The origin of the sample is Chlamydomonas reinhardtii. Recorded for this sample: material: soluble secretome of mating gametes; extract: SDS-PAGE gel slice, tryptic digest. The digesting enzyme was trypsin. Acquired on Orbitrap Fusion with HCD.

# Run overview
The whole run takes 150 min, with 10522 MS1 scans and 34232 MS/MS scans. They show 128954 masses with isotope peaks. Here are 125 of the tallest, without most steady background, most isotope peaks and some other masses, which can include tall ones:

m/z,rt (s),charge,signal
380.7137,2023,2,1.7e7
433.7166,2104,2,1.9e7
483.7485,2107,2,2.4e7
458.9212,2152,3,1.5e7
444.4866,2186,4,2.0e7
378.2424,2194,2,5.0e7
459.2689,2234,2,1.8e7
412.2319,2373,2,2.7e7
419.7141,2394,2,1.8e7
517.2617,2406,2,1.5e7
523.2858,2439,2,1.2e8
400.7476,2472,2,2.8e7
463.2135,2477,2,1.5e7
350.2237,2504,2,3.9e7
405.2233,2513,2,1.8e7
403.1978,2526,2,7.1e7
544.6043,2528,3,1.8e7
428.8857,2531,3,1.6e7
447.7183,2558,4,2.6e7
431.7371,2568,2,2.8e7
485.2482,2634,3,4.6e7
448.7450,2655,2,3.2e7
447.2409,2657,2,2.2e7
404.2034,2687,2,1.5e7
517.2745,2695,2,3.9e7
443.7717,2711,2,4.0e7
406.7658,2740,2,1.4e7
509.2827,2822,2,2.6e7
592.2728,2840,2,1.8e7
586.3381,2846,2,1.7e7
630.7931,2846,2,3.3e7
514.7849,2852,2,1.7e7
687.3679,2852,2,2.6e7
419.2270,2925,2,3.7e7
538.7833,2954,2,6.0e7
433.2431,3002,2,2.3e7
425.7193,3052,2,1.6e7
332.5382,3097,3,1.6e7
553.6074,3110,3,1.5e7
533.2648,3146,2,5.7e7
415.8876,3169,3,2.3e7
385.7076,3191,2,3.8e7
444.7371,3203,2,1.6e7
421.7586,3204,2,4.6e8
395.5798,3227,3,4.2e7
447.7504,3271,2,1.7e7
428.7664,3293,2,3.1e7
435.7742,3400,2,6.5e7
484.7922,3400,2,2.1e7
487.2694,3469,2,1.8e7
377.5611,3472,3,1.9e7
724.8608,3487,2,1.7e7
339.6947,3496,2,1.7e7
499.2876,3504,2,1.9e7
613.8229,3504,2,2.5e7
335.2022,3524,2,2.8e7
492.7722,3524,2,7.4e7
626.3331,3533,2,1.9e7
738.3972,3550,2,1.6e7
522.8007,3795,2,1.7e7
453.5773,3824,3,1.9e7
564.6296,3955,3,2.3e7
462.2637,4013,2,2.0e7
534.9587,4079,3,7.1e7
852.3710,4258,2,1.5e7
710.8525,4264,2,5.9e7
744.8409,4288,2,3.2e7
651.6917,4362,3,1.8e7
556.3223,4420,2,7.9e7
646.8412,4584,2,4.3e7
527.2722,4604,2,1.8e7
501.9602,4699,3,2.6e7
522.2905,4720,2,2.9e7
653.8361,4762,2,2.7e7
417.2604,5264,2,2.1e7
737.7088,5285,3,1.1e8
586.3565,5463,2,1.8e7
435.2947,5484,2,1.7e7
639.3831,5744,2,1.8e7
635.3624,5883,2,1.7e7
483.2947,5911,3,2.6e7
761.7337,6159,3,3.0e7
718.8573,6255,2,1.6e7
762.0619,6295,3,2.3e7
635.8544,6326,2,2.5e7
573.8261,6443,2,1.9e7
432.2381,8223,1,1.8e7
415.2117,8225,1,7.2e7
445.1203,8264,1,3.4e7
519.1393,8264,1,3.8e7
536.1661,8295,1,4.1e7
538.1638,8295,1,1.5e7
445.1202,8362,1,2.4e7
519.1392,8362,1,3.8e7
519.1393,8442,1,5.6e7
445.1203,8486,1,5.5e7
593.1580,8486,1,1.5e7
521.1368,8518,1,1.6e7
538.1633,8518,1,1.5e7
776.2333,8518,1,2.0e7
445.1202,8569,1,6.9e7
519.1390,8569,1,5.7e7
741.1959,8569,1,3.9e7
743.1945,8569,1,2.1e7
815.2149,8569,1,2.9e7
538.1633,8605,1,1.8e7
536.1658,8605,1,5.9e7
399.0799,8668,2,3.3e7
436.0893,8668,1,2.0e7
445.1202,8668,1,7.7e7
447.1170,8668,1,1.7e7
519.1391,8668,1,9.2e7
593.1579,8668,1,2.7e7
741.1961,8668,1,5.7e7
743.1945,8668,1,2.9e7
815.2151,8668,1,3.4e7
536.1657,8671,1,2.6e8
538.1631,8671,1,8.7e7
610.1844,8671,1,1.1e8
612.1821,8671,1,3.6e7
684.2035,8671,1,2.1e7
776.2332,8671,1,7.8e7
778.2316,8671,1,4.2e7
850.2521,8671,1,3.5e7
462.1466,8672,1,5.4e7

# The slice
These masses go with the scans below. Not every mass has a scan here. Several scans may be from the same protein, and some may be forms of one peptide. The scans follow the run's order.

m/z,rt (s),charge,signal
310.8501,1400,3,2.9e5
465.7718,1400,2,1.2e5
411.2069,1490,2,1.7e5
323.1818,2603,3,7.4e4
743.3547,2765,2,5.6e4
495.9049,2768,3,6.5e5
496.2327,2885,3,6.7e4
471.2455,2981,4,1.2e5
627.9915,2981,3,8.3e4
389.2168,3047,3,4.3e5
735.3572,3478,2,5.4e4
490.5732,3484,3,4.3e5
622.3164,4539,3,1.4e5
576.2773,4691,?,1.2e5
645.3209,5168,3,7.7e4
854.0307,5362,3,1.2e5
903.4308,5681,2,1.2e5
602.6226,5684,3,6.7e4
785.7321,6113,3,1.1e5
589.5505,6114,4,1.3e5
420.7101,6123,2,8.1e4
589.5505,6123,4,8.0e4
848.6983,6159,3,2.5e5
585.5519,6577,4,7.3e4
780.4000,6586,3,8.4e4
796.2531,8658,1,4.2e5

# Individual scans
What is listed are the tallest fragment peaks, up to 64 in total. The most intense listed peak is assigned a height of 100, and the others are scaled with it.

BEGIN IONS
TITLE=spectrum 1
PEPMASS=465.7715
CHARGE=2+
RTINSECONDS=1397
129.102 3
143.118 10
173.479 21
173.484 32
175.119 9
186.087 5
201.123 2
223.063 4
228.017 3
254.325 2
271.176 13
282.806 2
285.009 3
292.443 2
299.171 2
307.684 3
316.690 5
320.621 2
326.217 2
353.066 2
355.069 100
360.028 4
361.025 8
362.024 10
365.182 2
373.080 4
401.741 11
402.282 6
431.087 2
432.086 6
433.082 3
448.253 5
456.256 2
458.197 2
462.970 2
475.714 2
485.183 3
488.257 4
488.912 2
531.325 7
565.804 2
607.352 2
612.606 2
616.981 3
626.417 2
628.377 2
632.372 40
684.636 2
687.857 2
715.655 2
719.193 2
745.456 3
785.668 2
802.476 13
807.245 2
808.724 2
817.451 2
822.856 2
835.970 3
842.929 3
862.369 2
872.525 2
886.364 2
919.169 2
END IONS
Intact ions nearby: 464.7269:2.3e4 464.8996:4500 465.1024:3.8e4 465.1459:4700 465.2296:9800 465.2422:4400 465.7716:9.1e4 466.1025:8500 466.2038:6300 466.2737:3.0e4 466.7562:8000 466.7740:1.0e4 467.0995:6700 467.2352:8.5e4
Call: GAGITEVKR [99%]
Protein: Serine/threonine-protein phosphatase (CHLRE_09g391023v5, A0A2K3DE67)
Ion assignments:
175.119  y1
186.087  b3
271.176  a4
299.171  b4
307.684  y5-H2O(2+)
316.690  y5(2+)
401.741  y7(2+)
402.282  y3
531.325  y4
632.372  y5
745.456  y6
802.476  y7

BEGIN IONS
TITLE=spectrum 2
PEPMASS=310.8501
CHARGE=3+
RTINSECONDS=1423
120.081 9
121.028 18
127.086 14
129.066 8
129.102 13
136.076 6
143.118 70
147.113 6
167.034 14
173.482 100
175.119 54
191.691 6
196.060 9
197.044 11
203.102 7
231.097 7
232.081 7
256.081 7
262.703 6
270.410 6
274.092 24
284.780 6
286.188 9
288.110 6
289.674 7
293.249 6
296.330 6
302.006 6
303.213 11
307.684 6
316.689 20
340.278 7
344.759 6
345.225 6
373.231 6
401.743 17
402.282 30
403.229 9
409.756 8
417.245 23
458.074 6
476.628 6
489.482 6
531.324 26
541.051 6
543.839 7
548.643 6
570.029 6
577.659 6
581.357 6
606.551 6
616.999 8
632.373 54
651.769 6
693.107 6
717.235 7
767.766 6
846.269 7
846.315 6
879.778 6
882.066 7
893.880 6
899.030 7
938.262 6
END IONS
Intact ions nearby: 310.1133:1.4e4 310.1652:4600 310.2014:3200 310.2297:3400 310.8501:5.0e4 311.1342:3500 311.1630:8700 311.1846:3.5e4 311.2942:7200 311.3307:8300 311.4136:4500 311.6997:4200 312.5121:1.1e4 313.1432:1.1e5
The same neutral mass as scan 1, at another charge and at about the same time. Recurring here: scan 1's y1, y3, y4, y5, y5(2+) and y7(2+).
Call: GAGITEVKR [99%]
Protein: Serine/threonine-protein phosphatase (CHLRE_09g391023v5, A0A2K3DE67)
Ion assignments:
129.066  b2
175.119  y1
286.188  y2-NH3
303.213  y2
307.684  y5-H2O(2+)
316.689  y5(2+)
373.231  y6(2+)
401.743  y7(2+)
402.282  y3
531.324  y4
632.373  y5

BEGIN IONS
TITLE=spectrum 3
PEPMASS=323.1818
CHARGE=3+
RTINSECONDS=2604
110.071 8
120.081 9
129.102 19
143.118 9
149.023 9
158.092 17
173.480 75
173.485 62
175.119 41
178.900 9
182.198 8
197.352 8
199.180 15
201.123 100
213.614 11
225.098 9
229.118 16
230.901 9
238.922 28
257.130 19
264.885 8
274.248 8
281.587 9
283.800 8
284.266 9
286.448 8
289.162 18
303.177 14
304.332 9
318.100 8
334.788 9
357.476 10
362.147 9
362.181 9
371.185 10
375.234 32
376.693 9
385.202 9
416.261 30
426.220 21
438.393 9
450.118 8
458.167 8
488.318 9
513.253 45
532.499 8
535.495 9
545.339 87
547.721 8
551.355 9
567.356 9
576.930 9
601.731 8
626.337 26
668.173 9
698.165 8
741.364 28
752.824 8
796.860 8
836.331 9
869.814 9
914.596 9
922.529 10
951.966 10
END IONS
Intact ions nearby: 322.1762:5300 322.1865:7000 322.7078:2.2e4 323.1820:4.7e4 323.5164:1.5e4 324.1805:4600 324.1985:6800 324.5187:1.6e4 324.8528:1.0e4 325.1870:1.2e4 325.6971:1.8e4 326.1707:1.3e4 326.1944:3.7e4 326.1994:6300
Call: LLDLSHNR [99%]
Protein: EF-hand domain-containing protein (CHLRE_12g522300v5, A0A2K3D481)
Ion assignments:
110.071  immonium H
158.092  y1-NH3
175.119  y1
199.180  a2
213.614  y3(2+)
257.130  y4(2+)
289.162  y2
362.181  y6-H2O(2+)
371.185  y6(2+)
426.220  y3
513.253  y4
626.337  y5
741.364  y6

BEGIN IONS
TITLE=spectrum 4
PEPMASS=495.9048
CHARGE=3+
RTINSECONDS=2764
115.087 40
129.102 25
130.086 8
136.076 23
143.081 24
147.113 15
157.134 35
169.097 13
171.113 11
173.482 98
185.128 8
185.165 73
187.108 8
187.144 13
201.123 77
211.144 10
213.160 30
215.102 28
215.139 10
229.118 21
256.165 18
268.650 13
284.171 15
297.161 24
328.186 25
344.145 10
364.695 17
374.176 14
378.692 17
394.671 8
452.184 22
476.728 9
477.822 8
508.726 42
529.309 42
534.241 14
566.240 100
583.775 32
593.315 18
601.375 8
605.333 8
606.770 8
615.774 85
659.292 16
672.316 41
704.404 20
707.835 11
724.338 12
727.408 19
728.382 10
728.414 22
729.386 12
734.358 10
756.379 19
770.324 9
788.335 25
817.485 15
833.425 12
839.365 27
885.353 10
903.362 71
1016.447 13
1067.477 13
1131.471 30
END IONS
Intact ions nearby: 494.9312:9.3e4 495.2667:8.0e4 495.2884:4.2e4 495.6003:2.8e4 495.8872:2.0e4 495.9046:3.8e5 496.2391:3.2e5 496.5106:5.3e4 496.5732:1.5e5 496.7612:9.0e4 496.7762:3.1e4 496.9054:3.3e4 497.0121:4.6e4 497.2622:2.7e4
Call: AAIVDIDENM(+15.99)NHK [99%]
Protein: Serine/threonine-protein phosphatase (CHLRE_09g391023v5, A0A2K3DE67)
Ion assignments:
115.087  a2
129.102  y1-H2O
130.086  y1-NH3
143.081  b2
147.113  y1
256.165  b3
284.171  y2
328.186  int(IVD)
344.145  int(DID)
394.671  y6(2+)
452.184  y7(2+)
476.728  y8-CH4SO(2+)
508.726  y8(2+)
534.241  y9-CH4SO(2+)
566.240  y9(2+)
583.775  y10-CH4SO(2+)
606.770  y10-H2O(2+)
615.774  y10(2+)
659.292  y5
672.316  y11(2+)
707.835  y12(2+)
724.338  y6-CH4SO
770.324  y6-H2O
788.335  y6
839.365  y7-CH4SO
885.353  y7-H2O
903.362  y7
1016.447  y8
1067.477  y9-CH4SO
1131.471  y9

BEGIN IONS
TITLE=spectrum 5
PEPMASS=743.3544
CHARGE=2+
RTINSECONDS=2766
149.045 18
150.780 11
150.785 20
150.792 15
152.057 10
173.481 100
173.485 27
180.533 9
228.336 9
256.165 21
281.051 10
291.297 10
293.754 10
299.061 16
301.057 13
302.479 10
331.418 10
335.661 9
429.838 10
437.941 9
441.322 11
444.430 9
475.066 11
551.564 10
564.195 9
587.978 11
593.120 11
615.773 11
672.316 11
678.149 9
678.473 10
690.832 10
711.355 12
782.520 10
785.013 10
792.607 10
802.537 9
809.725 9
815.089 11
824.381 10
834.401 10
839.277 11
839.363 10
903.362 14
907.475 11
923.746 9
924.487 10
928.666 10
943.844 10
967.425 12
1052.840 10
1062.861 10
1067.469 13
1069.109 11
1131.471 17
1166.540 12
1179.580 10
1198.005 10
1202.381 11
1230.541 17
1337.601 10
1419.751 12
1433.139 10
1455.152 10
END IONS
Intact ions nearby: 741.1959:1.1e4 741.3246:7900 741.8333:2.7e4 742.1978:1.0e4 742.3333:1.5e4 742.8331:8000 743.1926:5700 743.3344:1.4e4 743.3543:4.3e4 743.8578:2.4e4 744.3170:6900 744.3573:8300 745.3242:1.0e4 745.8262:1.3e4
The same neutral mass as scan 4, at another charge and at about the same time. The peaks in common include scan 4's b3, y7, y9, y10(2+) and y11(2+).
Call: AAIVDIDENM(+15.99)NHK [90%]
Protein: Serine/threonine-protein phosphatase (CHLRE_09g391023v5, A0A2K3DE67)
Ion assignments:
256.165  b3
615.773  y10(2+)
672.316  y11(2+)
711.355  parent-CH4SO(2+)
839.363  y7-CH4SO
903.362  y7
1067.469  y9-CH4SO
1131.471  y9
1166.540  y10-CH4SO
1230.541  y10

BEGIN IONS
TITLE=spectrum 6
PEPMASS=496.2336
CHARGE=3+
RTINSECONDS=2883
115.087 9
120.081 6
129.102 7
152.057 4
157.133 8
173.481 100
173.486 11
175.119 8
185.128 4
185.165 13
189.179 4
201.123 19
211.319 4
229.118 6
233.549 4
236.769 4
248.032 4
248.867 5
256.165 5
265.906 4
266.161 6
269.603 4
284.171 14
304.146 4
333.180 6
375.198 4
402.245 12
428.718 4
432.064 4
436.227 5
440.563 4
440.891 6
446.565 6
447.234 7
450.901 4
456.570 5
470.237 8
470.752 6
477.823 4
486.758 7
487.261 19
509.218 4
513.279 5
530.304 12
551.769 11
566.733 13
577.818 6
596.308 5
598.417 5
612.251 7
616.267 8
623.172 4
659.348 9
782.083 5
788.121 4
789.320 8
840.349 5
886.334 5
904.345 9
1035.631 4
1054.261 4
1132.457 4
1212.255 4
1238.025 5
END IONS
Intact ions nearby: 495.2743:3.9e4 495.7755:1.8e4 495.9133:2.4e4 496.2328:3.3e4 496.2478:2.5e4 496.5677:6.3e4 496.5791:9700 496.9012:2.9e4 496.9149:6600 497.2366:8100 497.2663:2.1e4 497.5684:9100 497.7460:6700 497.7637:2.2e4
Compared with scan 5, this peptide measures about 0.98 Da heavier. The peaks in common include that scan's b3. Moved by the same mass, divided by the ion's charge: that scan's y7 to 904.345, y9 to 1132.457, y10(2+) to 616.267.
Call: AAIVDIDENM(+15.99)N(+0.98)HK [65%]; AAIVDIDEN(+0.98)M(+15.99)NHK [35%]
Too few site-determining ions to place the modification firmly.
Protein: Serine/threonine-protein phosphatase (CHLRE_09g391023v5, A0A2K3DE67)
Ion assignments for the leading candidate:
115.087  a2
129.102  y1-H2O
256.165  b3
266.161  y2-H2O
284.171  y2
509.218  y8(2+)
566.733  y9(2+)
616.267  y10(2+)
789.320  y6
840.349  y7-CH4SO
886.334  y7-H2O
904.345  y7
1132.457  y9

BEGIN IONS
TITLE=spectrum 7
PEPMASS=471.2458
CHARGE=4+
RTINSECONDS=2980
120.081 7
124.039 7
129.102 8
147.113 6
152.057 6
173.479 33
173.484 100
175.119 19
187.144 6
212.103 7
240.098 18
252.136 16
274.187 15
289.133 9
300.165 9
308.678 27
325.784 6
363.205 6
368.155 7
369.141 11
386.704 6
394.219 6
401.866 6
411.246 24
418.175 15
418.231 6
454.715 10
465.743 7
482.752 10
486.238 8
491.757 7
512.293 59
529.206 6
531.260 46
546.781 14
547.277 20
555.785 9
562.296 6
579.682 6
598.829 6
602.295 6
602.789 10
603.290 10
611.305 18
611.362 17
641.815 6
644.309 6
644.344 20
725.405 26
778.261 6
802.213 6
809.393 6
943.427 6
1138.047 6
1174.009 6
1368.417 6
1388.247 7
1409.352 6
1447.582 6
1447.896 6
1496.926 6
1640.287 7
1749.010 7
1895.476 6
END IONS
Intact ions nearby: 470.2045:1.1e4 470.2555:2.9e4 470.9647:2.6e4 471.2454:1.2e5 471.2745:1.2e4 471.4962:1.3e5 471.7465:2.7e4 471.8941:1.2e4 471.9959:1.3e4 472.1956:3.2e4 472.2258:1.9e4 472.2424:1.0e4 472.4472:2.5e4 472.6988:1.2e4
Call: C(+57.02)KELLQQEQNVTHVR [99%]
Protein: Serine/threonine-protein phosphatase (CHLRE_09g391023v5, A0A2K3DE67)
Ion assignments:
175.119  y1
274.187  y2
289.133  b2
363.205  y6(2+)
386.704  b6(2+)
394.219  y3-NH3
411.246  y3
418.175  b3
418.231  y7-H2O(2+)
482.752  y8-H2O(2+)
491.757  y8(2+)
512.293  y4
531.260  b4
546.781  y9-H2O(2+)
547.277  y9-NH3(2+)
555.785  y9(2+)
611.305  y10-NH3(2+)
611.362  y5
644.344  b5
725.405  y6

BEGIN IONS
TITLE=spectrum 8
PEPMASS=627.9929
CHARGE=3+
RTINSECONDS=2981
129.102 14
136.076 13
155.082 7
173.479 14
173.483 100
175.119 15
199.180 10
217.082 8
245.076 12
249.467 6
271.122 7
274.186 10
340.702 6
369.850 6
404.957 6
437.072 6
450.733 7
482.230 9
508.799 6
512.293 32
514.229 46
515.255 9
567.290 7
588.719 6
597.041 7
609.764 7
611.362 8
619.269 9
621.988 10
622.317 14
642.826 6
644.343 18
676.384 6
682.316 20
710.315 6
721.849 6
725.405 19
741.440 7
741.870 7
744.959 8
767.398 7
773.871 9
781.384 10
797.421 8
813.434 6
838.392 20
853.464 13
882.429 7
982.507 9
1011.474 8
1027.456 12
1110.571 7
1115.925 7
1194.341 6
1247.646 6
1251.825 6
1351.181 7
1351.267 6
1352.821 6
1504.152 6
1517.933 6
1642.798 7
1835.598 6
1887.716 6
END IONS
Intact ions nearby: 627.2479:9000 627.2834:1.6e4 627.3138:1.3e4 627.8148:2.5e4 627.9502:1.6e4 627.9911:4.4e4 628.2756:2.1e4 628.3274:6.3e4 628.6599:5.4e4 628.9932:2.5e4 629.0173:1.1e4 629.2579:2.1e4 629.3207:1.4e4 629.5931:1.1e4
The same neutral mass as scan 7, at another charge and at about the same time. The peaks in common include that scan's b5, y1, y2, y4, y5 and y6.
Call: C(+57.02)KELLQQEQNVTHVR [98%]
Protein: Serine/threonine-protein phosphatase (CHLRE_09g391023v5, A0A2K3DE67)
Ion assignments:
175.119  y1
271.122  b2-H2O
274.186  y2
450.733  b7(2+)
512.293  y4
514.229  b4-NH3
515.255  b8(2+)
611.362  y5
621.988  parent-H2O(3+)
622.317  parent-NH3(3+)
644.343  b5
725.405  y6
797.421  y13(2+)
853.464  y7
982.507  y8
1110.571  y9
Apparently also in the isolation window: DEETVDSTFGR [z=2] - b2 245.076, y5 567.290, y6 682.316, y7 781.384, y8 882.429, y9 1011.474

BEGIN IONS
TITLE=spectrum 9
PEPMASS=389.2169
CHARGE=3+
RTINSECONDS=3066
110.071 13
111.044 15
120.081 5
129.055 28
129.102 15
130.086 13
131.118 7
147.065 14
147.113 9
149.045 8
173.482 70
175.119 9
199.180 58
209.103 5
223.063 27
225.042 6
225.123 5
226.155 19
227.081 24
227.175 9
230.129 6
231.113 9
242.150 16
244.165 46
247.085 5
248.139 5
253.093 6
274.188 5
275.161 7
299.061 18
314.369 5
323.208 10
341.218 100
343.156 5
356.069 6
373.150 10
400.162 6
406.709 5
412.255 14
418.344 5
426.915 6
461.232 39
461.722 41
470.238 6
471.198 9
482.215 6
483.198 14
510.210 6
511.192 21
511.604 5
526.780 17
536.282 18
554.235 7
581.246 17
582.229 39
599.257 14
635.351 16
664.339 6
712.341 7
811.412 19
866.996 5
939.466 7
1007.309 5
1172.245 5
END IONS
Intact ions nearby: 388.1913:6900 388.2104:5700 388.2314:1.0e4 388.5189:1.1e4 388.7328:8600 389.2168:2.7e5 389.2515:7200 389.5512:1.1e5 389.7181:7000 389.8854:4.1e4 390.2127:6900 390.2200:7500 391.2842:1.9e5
Call: IIQFDHAPPK [99%]
Protein: Serine/threonine-protein phosphatase (CHLRE_09g391023v5, A0A2K3DE67)
Ion assignments:
110.071  immonium H
120.081  immonium F
129.102  y1-H2O
130.086  y1-NH3
147.113  y1
199.180  a2
209.103  int(HA)
226.155  y2-H2O
227.175  b2
242.150  int(IQ)
244.165  y2
253.093  int(DH)
275.161  y5(2+)
323.208  y3-H2O
341.218  y3
400.162  int(FDH)
412.255  y4
461.232  y8-H2O(2+)
461.722  y8-NH3(2+)
470.238  y8(2+)
471.198  int(FDHA)
526.780  y9(2+)
664.339  y6
811.412  y7
939.466  y8

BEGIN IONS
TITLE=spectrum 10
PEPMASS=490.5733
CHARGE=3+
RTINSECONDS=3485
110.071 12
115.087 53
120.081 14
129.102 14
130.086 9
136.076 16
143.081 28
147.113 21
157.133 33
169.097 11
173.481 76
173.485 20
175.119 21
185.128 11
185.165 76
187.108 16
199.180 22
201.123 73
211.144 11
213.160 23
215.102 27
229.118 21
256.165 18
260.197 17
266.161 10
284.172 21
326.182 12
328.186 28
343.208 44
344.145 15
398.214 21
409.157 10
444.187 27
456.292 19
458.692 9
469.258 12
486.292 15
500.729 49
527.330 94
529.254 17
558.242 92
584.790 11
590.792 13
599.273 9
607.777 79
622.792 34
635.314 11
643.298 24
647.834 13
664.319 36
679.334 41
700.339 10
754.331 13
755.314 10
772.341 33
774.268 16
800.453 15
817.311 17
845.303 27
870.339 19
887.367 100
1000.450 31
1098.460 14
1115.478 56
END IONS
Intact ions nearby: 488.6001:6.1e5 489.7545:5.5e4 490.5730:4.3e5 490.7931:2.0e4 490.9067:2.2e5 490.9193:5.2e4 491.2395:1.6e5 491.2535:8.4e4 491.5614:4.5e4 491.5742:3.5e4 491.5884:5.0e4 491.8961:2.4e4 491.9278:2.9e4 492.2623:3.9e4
Against scan 4, this peptide measures about 15.99 Da lighter. Recurring here: scan 4's b2, b3, y1 and y2. Shifted by that mass, divided by the ion's charge: scan 4's y5 to 643.298, y6 to 772.341, y7 to 887.367, y7(2+) to 444.187, y8 to 1000.450.
Call: AAIVDIDENMNHK [99%]
Protein: Serine/threonine-protein phosphatase (CHLRE_09g391023v5, A0A2K3DE67)
Ion assignments:
110.071  immonium H
115.087  a2
129.102  y1-H2O
130.086  y1-NH3
143.081  b2
147.113  y1
157.133  int(AI-CO)
185.128  int(AI)
185.165  int(IV-CO)
187.108  int(VD-CO)
201.123  int(DI-CO)
213.160  int(IV)
215.102  int(VD)
229.118  int(DI)
256.165  b3
266.161  y2-H2O
284.172  y2
328.186  int(IVD)
344.145  int(DID)
398.214  y3
444.187  y7(2+)
500.729  y8(2+)
529.254  y4
558.242  y9(2+)
607.777  y10(2+)
643.298  y5
664.319  y11(2+)
754.331  y6-H2O
755.314  y6-NH3
772.341  y6
870.339  y7-NH3
887.367  y7
1000.450  y8
1098.460  y9-NH3
1115.478  y9

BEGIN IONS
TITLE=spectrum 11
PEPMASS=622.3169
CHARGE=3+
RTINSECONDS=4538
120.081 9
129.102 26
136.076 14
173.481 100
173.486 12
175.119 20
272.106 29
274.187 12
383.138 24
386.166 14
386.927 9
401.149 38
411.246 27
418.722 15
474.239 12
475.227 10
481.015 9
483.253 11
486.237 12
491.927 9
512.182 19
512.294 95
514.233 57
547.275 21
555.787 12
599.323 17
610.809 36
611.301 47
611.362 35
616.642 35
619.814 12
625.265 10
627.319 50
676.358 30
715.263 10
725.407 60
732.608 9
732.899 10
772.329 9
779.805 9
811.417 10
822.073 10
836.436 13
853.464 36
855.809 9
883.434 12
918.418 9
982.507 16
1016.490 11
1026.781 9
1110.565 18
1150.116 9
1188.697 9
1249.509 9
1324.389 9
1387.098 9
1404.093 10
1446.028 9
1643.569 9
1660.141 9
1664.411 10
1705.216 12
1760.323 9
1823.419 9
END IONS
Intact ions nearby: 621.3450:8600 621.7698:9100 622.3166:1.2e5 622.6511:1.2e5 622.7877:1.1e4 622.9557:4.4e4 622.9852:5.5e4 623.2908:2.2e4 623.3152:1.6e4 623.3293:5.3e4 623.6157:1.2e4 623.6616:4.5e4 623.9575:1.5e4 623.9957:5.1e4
Against scan 7, the neutral mass is about 17.03 Da lighter. Shared peaks include that scan's y1, y2, y3, y4, y5, y6 and y9(2+). Moved by the same mass: scan 7's b2 to 272.106, b3 to 401.149, b4 to 514.233, b5 to 627.319.
Call: C(+39.99)KELLQQEQNVTHVR [75%]; other [25%]
Protein: Serine/threonine-protein phosphatase (CHLRE_09g391023v5, A0A2K3DE67), if the peptide is right
Ion assignments:
175.119  y1
272.106  b2
274.187  y2
383.138  b3-H2O
386.166  int(QQE)
401.149  b3
411.246  y3
418.722  y7-NH3(2+)
486.237  a4
512.294  y4
514.233  b4
547.275  y9-NH3(2+)
555.787  y9(2+)
599.323  a5
610.809  y10-H2O(2+)
611.301  y10-NH3(2+)
611.362  y5
616.642  parent-NH3(3+)
619.814  y10(2+)
627.319  b5
676.358  y11(2+)
725.407  y6
732.899  y12(2+)
836.436  y7-NH3
853.464  y7
883.434  b7
982.507  y8
1110.565  y9

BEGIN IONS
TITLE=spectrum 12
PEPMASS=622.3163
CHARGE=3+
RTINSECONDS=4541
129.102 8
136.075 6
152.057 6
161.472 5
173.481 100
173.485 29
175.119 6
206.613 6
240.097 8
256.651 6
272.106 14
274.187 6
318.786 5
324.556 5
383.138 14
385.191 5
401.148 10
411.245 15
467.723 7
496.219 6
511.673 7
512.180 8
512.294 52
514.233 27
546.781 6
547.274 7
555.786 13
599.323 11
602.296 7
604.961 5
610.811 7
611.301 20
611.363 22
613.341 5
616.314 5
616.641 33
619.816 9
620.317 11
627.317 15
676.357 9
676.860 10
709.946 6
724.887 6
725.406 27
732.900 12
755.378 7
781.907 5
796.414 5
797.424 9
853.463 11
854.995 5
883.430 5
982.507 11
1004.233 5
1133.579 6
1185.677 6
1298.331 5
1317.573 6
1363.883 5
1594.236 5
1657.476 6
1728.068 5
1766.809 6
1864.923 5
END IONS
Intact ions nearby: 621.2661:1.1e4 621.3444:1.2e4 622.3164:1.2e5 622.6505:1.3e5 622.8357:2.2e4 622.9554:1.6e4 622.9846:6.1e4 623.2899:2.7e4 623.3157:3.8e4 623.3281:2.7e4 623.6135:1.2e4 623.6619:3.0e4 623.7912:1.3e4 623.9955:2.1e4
Compared with scan 7, this peptide measures about 17.03 Da lighter. Shared peaks include scan 7's y1, y2, y3, y4, y5, y6 and y9(2+). Moved by the same mass: scan 7's b2 to 272.106, b3 to 401.148, b4 to 514.233, b5 to 627.317.
Call: C(+39.99)KELLQQEQNVTHVR [75%]; other [25%]
Protein: Serine/threonine-protein phosphatase (CHLRE_09g391023v5, A0A2K3DE67), if the peptide is right
Ion assignments:
175.119  y1
256.651  y4(2+)
272.106  b2
274.187  y2
383.138  b3-H2O
401.148  b3
411.245  y3
496.219  b4-H2O
512.294  y4
514.233  b4
546.781  y9-H2O(2+)
547.274  y9-NH3(2+)
555.786  y9(2+)
599.323  a5
610.811  y10-H2O(2+)
611.301  y10-NH3(2+)
611.363  y5
616.314  parent-H2O(3+)
616.641  parent-NH3(3+)
619.816  y10(2+)
620.317  y10(2+) M+1
627.317  b5
676.357  y11(2+)
676.860  y11(2+) M+1
725.406  y6
732.900  y12(2+)
755.378  b6
797.424  y13(2+)
853.463  y7
883.430  b7
982.507  y8
1864.923  parent

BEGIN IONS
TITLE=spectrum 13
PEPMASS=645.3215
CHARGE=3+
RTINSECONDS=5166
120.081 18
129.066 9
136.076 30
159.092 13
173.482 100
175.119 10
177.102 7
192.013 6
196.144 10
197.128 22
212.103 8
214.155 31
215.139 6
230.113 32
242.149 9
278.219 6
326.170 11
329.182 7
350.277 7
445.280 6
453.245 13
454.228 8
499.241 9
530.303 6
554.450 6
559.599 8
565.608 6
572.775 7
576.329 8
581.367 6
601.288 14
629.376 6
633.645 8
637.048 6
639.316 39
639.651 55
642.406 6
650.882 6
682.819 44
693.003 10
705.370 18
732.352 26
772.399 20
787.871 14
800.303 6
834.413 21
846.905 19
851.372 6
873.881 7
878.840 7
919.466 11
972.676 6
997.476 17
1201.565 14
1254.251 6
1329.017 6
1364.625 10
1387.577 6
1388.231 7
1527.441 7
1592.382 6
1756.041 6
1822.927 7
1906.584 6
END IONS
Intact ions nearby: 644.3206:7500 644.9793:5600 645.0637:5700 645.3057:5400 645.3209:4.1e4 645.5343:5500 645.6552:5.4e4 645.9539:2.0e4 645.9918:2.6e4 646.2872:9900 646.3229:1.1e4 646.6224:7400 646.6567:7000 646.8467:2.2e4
Call: QITQVYGFYEEC(+57.02)LRK [99%]
Protein: Serine/threonine-protein phosphatase (CHLRE_09g391023v5, A0A2K3DE67)
Ion assignments:
120.081  immonium F
136.076  immonium Y
197.128  int(IT-H2O)
212.103  int(TQ-H2O)
214.155  a2
215.139  int(IT)
230.113  int(TQ)
242.149  b2
326.170  b3-NH3
329.182  int(TQV)
453.245  b4-H2O
454.228  b4-NH3
499.241  y7(2+)
572.775  y8(2+)
576.329  y4
601.288  y9(2+)
639.316  parent-H2O(3+)
639.651  parent-NH3(3+)
682.819  y10(2+)
705.370  y5
732.352  y11(2+)
772.399  b7-H2O
787.871  y12-NH3(2+)
834.413  y6
846.905  y13(2+)
919.466  b8-H2O
997.476  y7
1201.565  y9
1364.625  y10

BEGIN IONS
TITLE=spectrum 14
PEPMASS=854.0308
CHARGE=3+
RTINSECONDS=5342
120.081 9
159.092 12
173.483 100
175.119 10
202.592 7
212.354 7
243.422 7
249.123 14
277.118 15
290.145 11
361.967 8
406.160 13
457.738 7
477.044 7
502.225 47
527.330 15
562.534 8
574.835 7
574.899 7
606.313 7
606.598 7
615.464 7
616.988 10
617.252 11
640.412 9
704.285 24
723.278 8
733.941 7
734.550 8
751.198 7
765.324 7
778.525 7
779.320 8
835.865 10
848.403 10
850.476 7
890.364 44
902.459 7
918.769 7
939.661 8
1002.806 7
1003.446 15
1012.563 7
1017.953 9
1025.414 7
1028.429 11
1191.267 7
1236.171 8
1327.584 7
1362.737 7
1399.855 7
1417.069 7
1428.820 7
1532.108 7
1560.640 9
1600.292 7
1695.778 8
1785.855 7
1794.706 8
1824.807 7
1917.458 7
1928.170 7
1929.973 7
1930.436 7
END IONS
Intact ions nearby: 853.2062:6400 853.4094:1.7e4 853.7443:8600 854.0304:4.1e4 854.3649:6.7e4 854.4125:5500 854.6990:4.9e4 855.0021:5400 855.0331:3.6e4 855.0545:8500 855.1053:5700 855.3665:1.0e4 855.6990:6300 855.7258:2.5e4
Call: FEEVPHEGPM(+15.99)C(+57.02)DLLWSDPDDR [99%]
Protein: Serine/threonine-protein phosphatase (CHLRE_09g391023v5, A0A2K3DE67)
Ion assignments:
120.081  immonium F
159.092  immonium W
175.119  y1
249.123  a2
277.118  b2
290.145  y2
406.160  b3
502.225  y4
617.252  y5
704.285  y6
779.320  b13(2+)
835.865  b14(2+)
890.364  y7
1003.446  y8
1028.429  y17(2+)

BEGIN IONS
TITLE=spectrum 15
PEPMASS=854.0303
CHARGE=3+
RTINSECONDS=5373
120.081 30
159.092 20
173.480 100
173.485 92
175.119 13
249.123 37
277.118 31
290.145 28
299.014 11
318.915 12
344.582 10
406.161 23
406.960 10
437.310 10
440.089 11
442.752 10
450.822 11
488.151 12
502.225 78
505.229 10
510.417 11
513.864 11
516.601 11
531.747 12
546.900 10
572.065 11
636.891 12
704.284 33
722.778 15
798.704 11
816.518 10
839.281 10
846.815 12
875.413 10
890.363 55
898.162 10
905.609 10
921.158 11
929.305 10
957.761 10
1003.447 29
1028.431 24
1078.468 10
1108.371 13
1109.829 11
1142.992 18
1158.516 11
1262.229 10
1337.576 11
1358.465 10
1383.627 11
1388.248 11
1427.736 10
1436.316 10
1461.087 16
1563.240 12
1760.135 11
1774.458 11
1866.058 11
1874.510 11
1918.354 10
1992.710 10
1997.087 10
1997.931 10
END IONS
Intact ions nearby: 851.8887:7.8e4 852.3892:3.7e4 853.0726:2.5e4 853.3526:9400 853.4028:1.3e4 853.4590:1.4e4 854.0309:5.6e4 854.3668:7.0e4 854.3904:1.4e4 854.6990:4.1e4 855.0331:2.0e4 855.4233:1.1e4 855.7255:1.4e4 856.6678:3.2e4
Same precursor as scan 14. Shared peaks include scan 14's b3, y1, y2, y4, y6, y7, y8 and y17(2+).
Call: FEEVPHEGPM(+15.99)C(+57.02)DLLWSDPDDR [99%]
Protein: Serine/threonine-protein phosphatase (CHLRE_09g391023v5, A0A2K3DE67)
Ion assignments:
120.081  immonium F
159.092  immonium W
175.119  y1
249.123  a2
277.118  b2
290.145  y2
406.161  b3
502.225  y4
505.229  b4
704.284  y6
722.778  b12(2+)
890.363  y7
1003.447  y8
1028.431  y17(2+)
1078.468  b18(2+)

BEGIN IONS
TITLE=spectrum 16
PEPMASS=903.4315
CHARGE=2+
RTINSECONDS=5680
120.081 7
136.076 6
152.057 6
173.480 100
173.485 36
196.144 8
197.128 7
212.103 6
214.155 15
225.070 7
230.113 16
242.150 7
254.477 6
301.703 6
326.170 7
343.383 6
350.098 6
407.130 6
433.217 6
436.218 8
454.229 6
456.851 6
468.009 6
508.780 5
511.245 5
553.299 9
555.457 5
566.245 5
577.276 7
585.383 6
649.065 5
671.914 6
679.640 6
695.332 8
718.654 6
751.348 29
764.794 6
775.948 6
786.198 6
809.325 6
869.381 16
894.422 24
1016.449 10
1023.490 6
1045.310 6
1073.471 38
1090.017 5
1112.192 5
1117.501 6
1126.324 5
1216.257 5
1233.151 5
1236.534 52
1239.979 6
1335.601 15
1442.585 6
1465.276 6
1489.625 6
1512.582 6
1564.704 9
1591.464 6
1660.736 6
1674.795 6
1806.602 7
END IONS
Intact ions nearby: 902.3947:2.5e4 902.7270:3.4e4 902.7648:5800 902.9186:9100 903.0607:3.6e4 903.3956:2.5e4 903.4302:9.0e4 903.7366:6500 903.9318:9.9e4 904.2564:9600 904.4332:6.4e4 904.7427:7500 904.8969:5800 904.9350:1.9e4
Compared with scan 13, the neutral mass is about 128.09 Da lighter. Recurring here: that scan's b2. Shifted by that mass: scan 13's y5 to 577.276 (y4 here), y7 to 869.381 (y6 here), y9 to 1073.471 (y8 here), y10 to 1236.534 (y9 here).
Call: QITQVYGFYEEC(+57.02)LR [99%]
Protein: Serine/threonine-protein phosphatase (CHLRE_09g391023v5, A0A2K3DE67)
Ion assignments:
120.081  immonium F
136.076  immonium Y
214.155  a2
242.150  b2
326.170  b3-NH3
454.229  b4-NH3
553.299  b5-NH3
577.276  y4
869.381  y6
894.422  parent-H2O(2+)
1016.449  y7
1073.471  y8
1236.534  y9
1335.601  y10
1564.704  y12

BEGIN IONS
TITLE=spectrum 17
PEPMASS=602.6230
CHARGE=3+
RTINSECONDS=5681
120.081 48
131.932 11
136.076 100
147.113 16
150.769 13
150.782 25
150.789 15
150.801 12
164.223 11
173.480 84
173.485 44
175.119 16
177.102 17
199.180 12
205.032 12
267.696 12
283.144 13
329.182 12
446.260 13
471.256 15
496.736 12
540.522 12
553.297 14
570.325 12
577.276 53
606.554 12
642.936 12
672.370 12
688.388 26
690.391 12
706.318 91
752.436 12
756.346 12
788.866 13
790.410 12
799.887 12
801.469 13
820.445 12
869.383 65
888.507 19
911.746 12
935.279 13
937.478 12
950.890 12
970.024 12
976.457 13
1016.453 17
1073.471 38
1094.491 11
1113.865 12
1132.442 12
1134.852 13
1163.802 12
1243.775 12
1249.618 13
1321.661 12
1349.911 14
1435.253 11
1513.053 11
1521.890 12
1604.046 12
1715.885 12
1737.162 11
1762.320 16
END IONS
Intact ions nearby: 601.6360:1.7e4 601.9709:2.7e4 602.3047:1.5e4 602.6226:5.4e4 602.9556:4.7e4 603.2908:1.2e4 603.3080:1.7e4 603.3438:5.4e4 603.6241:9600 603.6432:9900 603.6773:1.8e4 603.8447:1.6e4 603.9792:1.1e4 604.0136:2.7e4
Same neutral mass as scan 16, at another charge and at about the same time. The peaks in common include that scan's y4, y6, y7 and y8.
Call: QITQVYGFYEEC(+57.02)LR [99%]
Protein: Serine/threonine-protein phosphatase (CHLRE_09g391023v5, A0A2K3DE67)
Ion assignments:
120.081  immonium F
136.076  immonium Y
175.119  y1
329.182  int(TQV)
471.256  b4
553.297  b5-NH3
570.325  b5
577.276  y4
706.318  y5
790.410  b7
869.383  y6
937.478  b8
1016.453  y7
1073.471  y8

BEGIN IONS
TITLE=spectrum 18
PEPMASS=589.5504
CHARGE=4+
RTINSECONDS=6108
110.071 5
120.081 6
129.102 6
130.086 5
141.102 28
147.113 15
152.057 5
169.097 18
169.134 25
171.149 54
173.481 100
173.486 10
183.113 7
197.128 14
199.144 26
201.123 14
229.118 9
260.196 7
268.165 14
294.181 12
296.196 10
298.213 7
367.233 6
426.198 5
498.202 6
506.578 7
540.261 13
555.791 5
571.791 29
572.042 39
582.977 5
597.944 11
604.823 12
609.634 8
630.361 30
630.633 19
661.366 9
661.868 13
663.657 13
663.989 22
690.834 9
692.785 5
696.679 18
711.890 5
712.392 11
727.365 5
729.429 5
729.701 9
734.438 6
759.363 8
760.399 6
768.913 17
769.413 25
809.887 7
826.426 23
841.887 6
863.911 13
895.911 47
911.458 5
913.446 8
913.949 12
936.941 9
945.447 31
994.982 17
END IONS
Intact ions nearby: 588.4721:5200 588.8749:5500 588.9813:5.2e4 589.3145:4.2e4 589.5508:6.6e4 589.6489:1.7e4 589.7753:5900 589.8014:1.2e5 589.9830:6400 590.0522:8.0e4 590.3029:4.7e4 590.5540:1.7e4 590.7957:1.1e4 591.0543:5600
Call: APVVVVGDTHGQFHDLM(+15.99)EIFK [99%]
Protein: Serine/threonine-protein phosphatase (CHLRE_09g391023v5, A0A2K3DE67)
Ion assignments:
110.071  immonium H
120.081  immonium F
129.102  y1-H2O
130.086  y1-NH3
141.102  a2
147.113  y1
169.097  b2
268.165  b3
294.181  y2
296.196  int(PVV)
298.213  int(VVV)
367.233  b4
506.578  y12(3+)
540.261  y13(3+)
571.791  y20(4+)
572.042  y20(4+) M+1
630.633  y16(3+)
663.657  y17(3+)
663.989  y17(3+) M+1
690.834  y11(2+)
696.679  y18(3+)
727.365  y12-CH4SO(2+)
729.701  y19(3+)
759.363  y12(2+)
809.887  y13(2+)
863.911  y15-CH4SO(2+)
895.911  y15(2+)
911.458  y7
913.446  y16-CH4SO(2+)
913.949  y16-CH4SO(2+) M+1
936.941  y16-NH3(2+)
945.447  y16(2+)
994.982  y17(2+)

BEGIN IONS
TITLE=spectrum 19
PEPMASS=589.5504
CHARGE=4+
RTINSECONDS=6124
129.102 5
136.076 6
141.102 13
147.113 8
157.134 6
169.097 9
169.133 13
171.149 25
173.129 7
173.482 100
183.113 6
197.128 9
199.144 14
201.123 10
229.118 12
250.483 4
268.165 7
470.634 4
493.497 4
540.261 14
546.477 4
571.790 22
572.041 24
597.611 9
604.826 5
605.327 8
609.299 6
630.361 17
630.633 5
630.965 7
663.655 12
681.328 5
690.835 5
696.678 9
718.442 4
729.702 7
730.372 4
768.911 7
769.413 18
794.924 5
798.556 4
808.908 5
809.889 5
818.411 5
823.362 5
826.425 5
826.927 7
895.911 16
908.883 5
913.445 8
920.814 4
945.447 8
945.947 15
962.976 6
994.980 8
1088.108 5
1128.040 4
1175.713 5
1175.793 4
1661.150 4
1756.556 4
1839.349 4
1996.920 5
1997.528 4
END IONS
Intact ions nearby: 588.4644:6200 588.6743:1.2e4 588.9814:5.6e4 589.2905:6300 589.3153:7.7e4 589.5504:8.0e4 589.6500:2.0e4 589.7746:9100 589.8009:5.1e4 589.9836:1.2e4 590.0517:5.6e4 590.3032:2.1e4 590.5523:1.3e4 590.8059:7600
Same precursor as scan 18 and at about the same time. Recurring here: scan 18's y15(2+), y16(2+), y16(3+), y17(2+), y17(3+), y18(3+), y19(3+) and y20(4+).
Call: APVVVVGDTHGQFHDLM(+15.99)EIFK [90%]
Protein: Serine/threonine-protein phosphatase (CHLRE_09g391023v5, A0A2K3DE67)
Ion assignments:
129.102  y1-H2O
141.102  a2
147.113  y1
169.097  b2
268.165  b3
540.261  y13(3+)
571.790  y20(4+)
572.041  y20(4+) M+1
597.611  y15(3+)
630.633  y16(3+)
630.965  y16(3+) M+1
663.655  y17(3+)
690.835  y11(2+)
696.678  y18(3+)
729.702  y19(3+)
809.889  y13(2+)
895.911  y15(2+)
913.445  y16-CH4SO(2+)
945.447  y16(2+)
945.947  y16(2+) M+1
962.976  y17-CH4SO(2+)
994.980  y17(2+)

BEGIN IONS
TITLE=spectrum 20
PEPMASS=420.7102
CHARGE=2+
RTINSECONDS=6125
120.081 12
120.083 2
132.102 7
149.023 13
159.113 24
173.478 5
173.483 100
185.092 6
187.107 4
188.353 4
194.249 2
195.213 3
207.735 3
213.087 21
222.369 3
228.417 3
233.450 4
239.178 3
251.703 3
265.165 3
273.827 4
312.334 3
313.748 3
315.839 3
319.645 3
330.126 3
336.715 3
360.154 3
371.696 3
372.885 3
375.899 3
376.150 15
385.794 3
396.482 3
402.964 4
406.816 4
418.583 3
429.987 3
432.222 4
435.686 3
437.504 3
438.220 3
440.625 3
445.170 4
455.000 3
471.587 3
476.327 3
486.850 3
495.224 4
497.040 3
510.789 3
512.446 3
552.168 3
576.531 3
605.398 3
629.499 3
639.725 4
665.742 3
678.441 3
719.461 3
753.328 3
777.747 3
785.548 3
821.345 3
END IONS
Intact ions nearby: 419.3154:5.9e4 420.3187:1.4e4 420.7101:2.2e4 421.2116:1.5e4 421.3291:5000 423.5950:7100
Call: none found

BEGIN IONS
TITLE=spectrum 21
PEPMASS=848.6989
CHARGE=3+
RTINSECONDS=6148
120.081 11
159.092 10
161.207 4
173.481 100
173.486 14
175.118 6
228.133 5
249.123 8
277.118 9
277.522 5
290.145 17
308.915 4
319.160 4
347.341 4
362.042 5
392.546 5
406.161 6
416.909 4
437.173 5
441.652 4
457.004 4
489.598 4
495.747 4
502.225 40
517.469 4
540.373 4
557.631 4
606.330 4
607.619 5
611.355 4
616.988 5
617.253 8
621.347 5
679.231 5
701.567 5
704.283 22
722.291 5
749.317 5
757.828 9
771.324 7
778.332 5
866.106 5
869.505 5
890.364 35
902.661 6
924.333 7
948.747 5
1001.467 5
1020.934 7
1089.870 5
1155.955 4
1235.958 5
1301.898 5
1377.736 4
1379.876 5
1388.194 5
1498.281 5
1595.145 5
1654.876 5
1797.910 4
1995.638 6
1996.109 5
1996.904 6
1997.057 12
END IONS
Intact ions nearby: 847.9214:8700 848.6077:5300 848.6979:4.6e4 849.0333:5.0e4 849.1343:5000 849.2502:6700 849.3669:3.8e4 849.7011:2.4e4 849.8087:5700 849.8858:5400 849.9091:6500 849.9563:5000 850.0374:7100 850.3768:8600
Relative to scan 15, this peptide measures about 15.99 Da lighter. The peaks in common include scan 15's b2, b3, y1, y2, y4, y6 and y7.
Call: FEEVPHEGPMC(+57.02)DLLWSDPDDR [90%]
Protein: Serine/threonine-protein phosphatase (CHLRE_09g391023v5, A0A2K3DE67)
Ion assignments:
120.081  immonium F
159.092  immonium W
175.118  y1
249.123  a2
277.118  b2
290.145  y2
406.161  b3
437.173  y7-NH3(2+)
502.225  y4
617.253  y5
704.283  y6
771.324  b13(2+)
890.364  y7

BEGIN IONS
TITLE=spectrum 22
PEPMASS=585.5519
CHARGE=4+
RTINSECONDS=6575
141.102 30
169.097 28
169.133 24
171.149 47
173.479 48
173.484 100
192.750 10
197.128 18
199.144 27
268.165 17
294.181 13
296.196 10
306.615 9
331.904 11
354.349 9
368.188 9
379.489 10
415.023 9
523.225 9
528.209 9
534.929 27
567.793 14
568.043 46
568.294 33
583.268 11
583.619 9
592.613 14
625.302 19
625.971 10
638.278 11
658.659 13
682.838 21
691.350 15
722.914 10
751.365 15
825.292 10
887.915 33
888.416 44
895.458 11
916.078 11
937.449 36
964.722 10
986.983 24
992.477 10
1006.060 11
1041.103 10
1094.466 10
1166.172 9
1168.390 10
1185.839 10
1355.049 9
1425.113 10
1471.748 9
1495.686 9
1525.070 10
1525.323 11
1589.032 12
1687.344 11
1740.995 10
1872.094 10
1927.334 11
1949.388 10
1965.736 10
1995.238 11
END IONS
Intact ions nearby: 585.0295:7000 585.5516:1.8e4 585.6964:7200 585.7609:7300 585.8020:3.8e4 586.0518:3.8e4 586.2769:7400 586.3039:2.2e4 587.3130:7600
Against scan 18, this peptide measures about 15.99 Da lighter. Shared peaks include that scan's b2, b3 and y2. Moved by the same mass, divided by the ion's charge: that scan's y7 to 895.458, y11(2+) to 682.838, y12(2+) to 751.365, y13(3+) to 534.929, y15(2+) to 887.915.
Call: APVVVVGDTHGQFHDLMEIFK [99%]
Protein: Serine/threonine-protein phosphatase (CHLRE_09g391023v5, A0A2K3DE67)
Ion assignments:
141.102  a2
169.097  b2
268.165  b3
294.181  y2
296.196  int(PVV)
534.929  y13(3+)
567.793  y20(4+)
625.302  y16(3+)
682.838  y11(2+)
691.350  y18(3+)
751.365  y12(2+)
887.915  y15(2+)
888.416  y15(2+) M+1
895.458  y7
937.449  y16(2+)
986.983  y17(2+)

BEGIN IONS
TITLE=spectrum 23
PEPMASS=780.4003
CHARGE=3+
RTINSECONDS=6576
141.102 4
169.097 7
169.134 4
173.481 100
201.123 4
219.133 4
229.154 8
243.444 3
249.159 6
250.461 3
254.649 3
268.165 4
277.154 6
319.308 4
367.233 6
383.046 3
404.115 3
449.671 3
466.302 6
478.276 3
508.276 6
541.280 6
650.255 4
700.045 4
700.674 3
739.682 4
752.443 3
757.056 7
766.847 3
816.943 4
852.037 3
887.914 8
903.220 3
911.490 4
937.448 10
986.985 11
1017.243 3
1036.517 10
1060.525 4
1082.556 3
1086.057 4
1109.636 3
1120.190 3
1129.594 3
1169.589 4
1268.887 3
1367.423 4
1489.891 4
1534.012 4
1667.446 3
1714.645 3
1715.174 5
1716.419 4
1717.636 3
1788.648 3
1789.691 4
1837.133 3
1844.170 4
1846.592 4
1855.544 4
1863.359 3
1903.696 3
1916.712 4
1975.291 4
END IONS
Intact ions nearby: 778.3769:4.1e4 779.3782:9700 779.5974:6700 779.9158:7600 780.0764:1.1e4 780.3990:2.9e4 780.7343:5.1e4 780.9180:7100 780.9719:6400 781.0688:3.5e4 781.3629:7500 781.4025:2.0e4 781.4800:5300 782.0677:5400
Same neutral mass as scan 22, at another charge and at about the same time. Recurring here: that scan's b2, b3, y15(2+), y16(2+) and y17(2+).
Call: APVVVVGDTHGQFHDLMEIFK [90%]
Protein: Serine/threonine-protein phosphatase (CHLRE_09g391023v5, A0A2K3DE67)
Ion assignments:
141.102  a2
169.097  b2
268.165  b3
277.154  y2-NH3
367.233  b4
466.302  b5
887.914  y15(2+)
937.448  y16(2+)
986.985  y17(2+)
1036.517  y18(2+)
1086.057  y19(2+)

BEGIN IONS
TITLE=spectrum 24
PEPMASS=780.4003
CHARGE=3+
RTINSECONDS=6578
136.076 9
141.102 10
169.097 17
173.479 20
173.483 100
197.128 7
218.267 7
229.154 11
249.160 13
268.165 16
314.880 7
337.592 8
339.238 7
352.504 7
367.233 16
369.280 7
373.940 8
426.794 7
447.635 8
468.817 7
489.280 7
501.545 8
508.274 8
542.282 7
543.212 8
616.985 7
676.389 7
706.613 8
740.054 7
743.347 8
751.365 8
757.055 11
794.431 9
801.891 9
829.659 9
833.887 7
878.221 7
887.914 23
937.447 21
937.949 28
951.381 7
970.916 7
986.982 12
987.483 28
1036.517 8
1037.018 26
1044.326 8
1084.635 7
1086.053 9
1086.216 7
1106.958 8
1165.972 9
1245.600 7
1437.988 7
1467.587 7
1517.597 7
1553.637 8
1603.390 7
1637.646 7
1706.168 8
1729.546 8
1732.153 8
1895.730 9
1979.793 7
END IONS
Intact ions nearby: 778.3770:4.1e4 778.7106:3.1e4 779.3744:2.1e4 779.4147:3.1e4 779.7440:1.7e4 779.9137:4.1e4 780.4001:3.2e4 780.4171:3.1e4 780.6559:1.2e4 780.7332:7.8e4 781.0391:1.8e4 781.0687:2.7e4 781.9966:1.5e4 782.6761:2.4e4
The same precursor as scan 23 and at about the same time. Shared peaks include scan 23's b2, b3, b4, y15(2+), y16(2+), y17(2+), y18(2+) and y19(2+).
Call: APVVVVGDTHGQFHDLMEIFK [90%]
Protein: Serine/threonine-protein phosphatase (CHLRE_09g391023v5, A0A2K3DE67)
Ion assignments:
141.102  a2
169.097  b2
268.165  b3
339.238  a4
367.233  b4
751.365  y12(2+)
801.891  y13(2+)
887.914  y15(2+)
937.447  y16(2+)
937.949  y16(2+) M+1
986.982  y17(2+)
987.483  y17(2+) M+1
1036.517  y18(2+)
1086.053  y19(2+)

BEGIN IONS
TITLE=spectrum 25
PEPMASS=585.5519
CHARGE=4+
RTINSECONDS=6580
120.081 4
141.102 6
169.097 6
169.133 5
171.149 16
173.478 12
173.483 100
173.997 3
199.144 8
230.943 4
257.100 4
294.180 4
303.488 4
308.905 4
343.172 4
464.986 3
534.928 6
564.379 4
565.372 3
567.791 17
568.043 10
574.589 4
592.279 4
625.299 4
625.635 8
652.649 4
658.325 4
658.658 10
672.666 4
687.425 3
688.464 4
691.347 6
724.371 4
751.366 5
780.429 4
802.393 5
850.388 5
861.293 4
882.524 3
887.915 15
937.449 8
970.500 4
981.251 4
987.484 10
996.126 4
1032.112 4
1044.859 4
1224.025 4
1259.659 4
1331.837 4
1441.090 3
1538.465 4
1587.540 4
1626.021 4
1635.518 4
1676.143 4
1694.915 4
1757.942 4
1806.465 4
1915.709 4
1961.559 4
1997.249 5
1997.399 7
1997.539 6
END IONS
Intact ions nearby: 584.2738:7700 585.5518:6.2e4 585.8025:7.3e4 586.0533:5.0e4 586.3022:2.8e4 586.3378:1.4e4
Same precursor as scan 22 and at about the same time. Recurring here: that scan's y2, y12(2+), y13(3+), y15(2+), y16(2+), y16(3+), y18(3+) and y20(4+).
Call: APVVVVGDTHGQFHDLMEIFK [90%]
Protein: Serine/threonine-protein phosphatase (CHLRE_09g391023v5, A0A2K3DE67)
Ion assignments:
120.081  immonium F
141.102  a2
169.097  b2
294.180  y2
534.928  y13(3+)
565.372  b6
567.791  y20(4+)
568.043  y20(4+) M+1
592.279  y15(3+)
625.299  y16(3+)
625.635  y16(3+) M+1
658.325  y17(3+)
691.347  y18(3+)
724.371  y19(3+)
751.366  y12(2+)
780.429  y6
850.388  y14-H2O(2+)
887.915  y15(2+)
937.449  y16(2+)

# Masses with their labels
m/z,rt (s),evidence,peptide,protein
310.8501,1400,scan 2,GAGITEVKR,Serine/threonine-protein phosphatase (A0A2K3DE67)
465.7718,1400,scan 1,GAGITEVKR,Serine/threonine-protein phosphatase (A0A2K3DE67)
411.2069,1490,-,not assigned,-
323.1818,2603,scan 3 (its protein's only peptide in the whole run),LLDLSHNR,EF-hand domain-containing protein (A0A2K3D481) (rests on one peptide)
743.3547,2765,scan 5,AAIVDIDENM(+15.99)NHK,Serine/threonine-protein phosphatase (A0A2K3DE67)
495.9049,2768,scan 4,AAIVDIDENM(+15.99)NHK,Serine/threonine-protein phosphatase (A0A2K3DE67)
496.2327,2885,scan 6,AAIVDIDENM(+15.99)N(+0.98)HK (site uncertain),Serine/threonine-protein phosphatase (A0A2K3DE67)
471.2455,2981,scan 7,C(+57.02)KELLQQEQNVTHVR,Serine/threonine-protein phosphatase (A0A2K3DE67)
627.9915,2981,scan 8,C(+57.02)KELLQQEQNVTHVR,Serine/threonine-protein phosphatase (A0A2K3DE67)
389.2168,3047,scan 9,IIQFDHAPPK,Serine/threonine-protein phosphatase (A0A2K3DE67)
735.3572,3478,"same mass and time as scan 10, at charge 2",AAIVDIDENMNHK,Serine/threonine-protein phosphatase (A0A2K3DE67)
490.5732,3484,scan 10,AAIVDIDENMNHK,Serine/threonine-protein phosphatase (A0A2K3DE67)
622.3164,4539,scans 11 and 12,C(+39.99)KELLQQEQNVTHVR (uncertain),"Serine/threonine-protein phosphatase (A0A2K3DE67), if the peptide is right"
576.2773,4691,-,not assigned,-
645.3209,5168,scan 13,QITQVYGFYEEC(+57.02)LRK,Serine/threonine-protein phosphatase (A0A2K3DE67)
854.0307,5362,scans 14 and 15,FEEVPHEGPM(+15.99)C(+57.02)DLLWSDPDDR,Serine/threonine-protein phosphatase (A0A2K3DE67)
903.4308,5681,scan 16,QITQVYGFYEEC(+57.02)LR,Serine/threonine-protein phosphatase (A0A2K3DE67)
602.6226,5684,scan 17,QITQVYGFYEEC(+57.02)LR,Serine/threonine-protein phosphatase (A0A2K3DE67)
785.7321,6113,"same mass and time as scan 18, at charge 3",APVVVVGDTHGQFHDLM(+15.99)EIFK,Serine/threonine-protein phosphatase (A0A2K3DE67)
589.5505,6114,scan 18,APVVVVGDTHGQFHDLM(+15.99)EIFK,Serine/threonine-protein phosphatase (A0A2K3DE67)
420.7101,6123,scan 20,not assigned,-
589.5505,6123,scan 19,APVVVVGDTHGQFHDLM(+15.99)EIFK,Serine/threonine-protein phosphatase (A0A2K3DE67)
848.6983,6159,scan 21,FEEVPHEGPMC(+57.02)DLLWSDPDDR,Serine/threonine-protein phosphatase (A0A2K3DE67)
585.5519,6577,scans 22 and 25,APVVVVGDTHGQFHDLMEIFK,Serine/threonine-protein phosphatase (A0A2K3DE67)
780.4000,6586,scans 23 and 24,APVVVVGDTHGQFHDLMEIFK,Serine/threonine-protein phosphatase (A0A2K3DE67)
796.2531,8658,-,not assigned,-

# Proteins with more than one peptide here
- Scans 1, 2, 4, 5, 6, 7, 8, 9, 10, 13, 14, 15, 16, 17, 18, 19, 21, 22, 23, 24 and 25: 8 peptides of Serine/threonine-protein phosphatase (CHLRE_09g391023v5, A0A2K3DE67). These scans cover residues 39-74, 126-140, 190-210 and 277-308 of its 315 residues. Scans 11 and 12 may belong here too.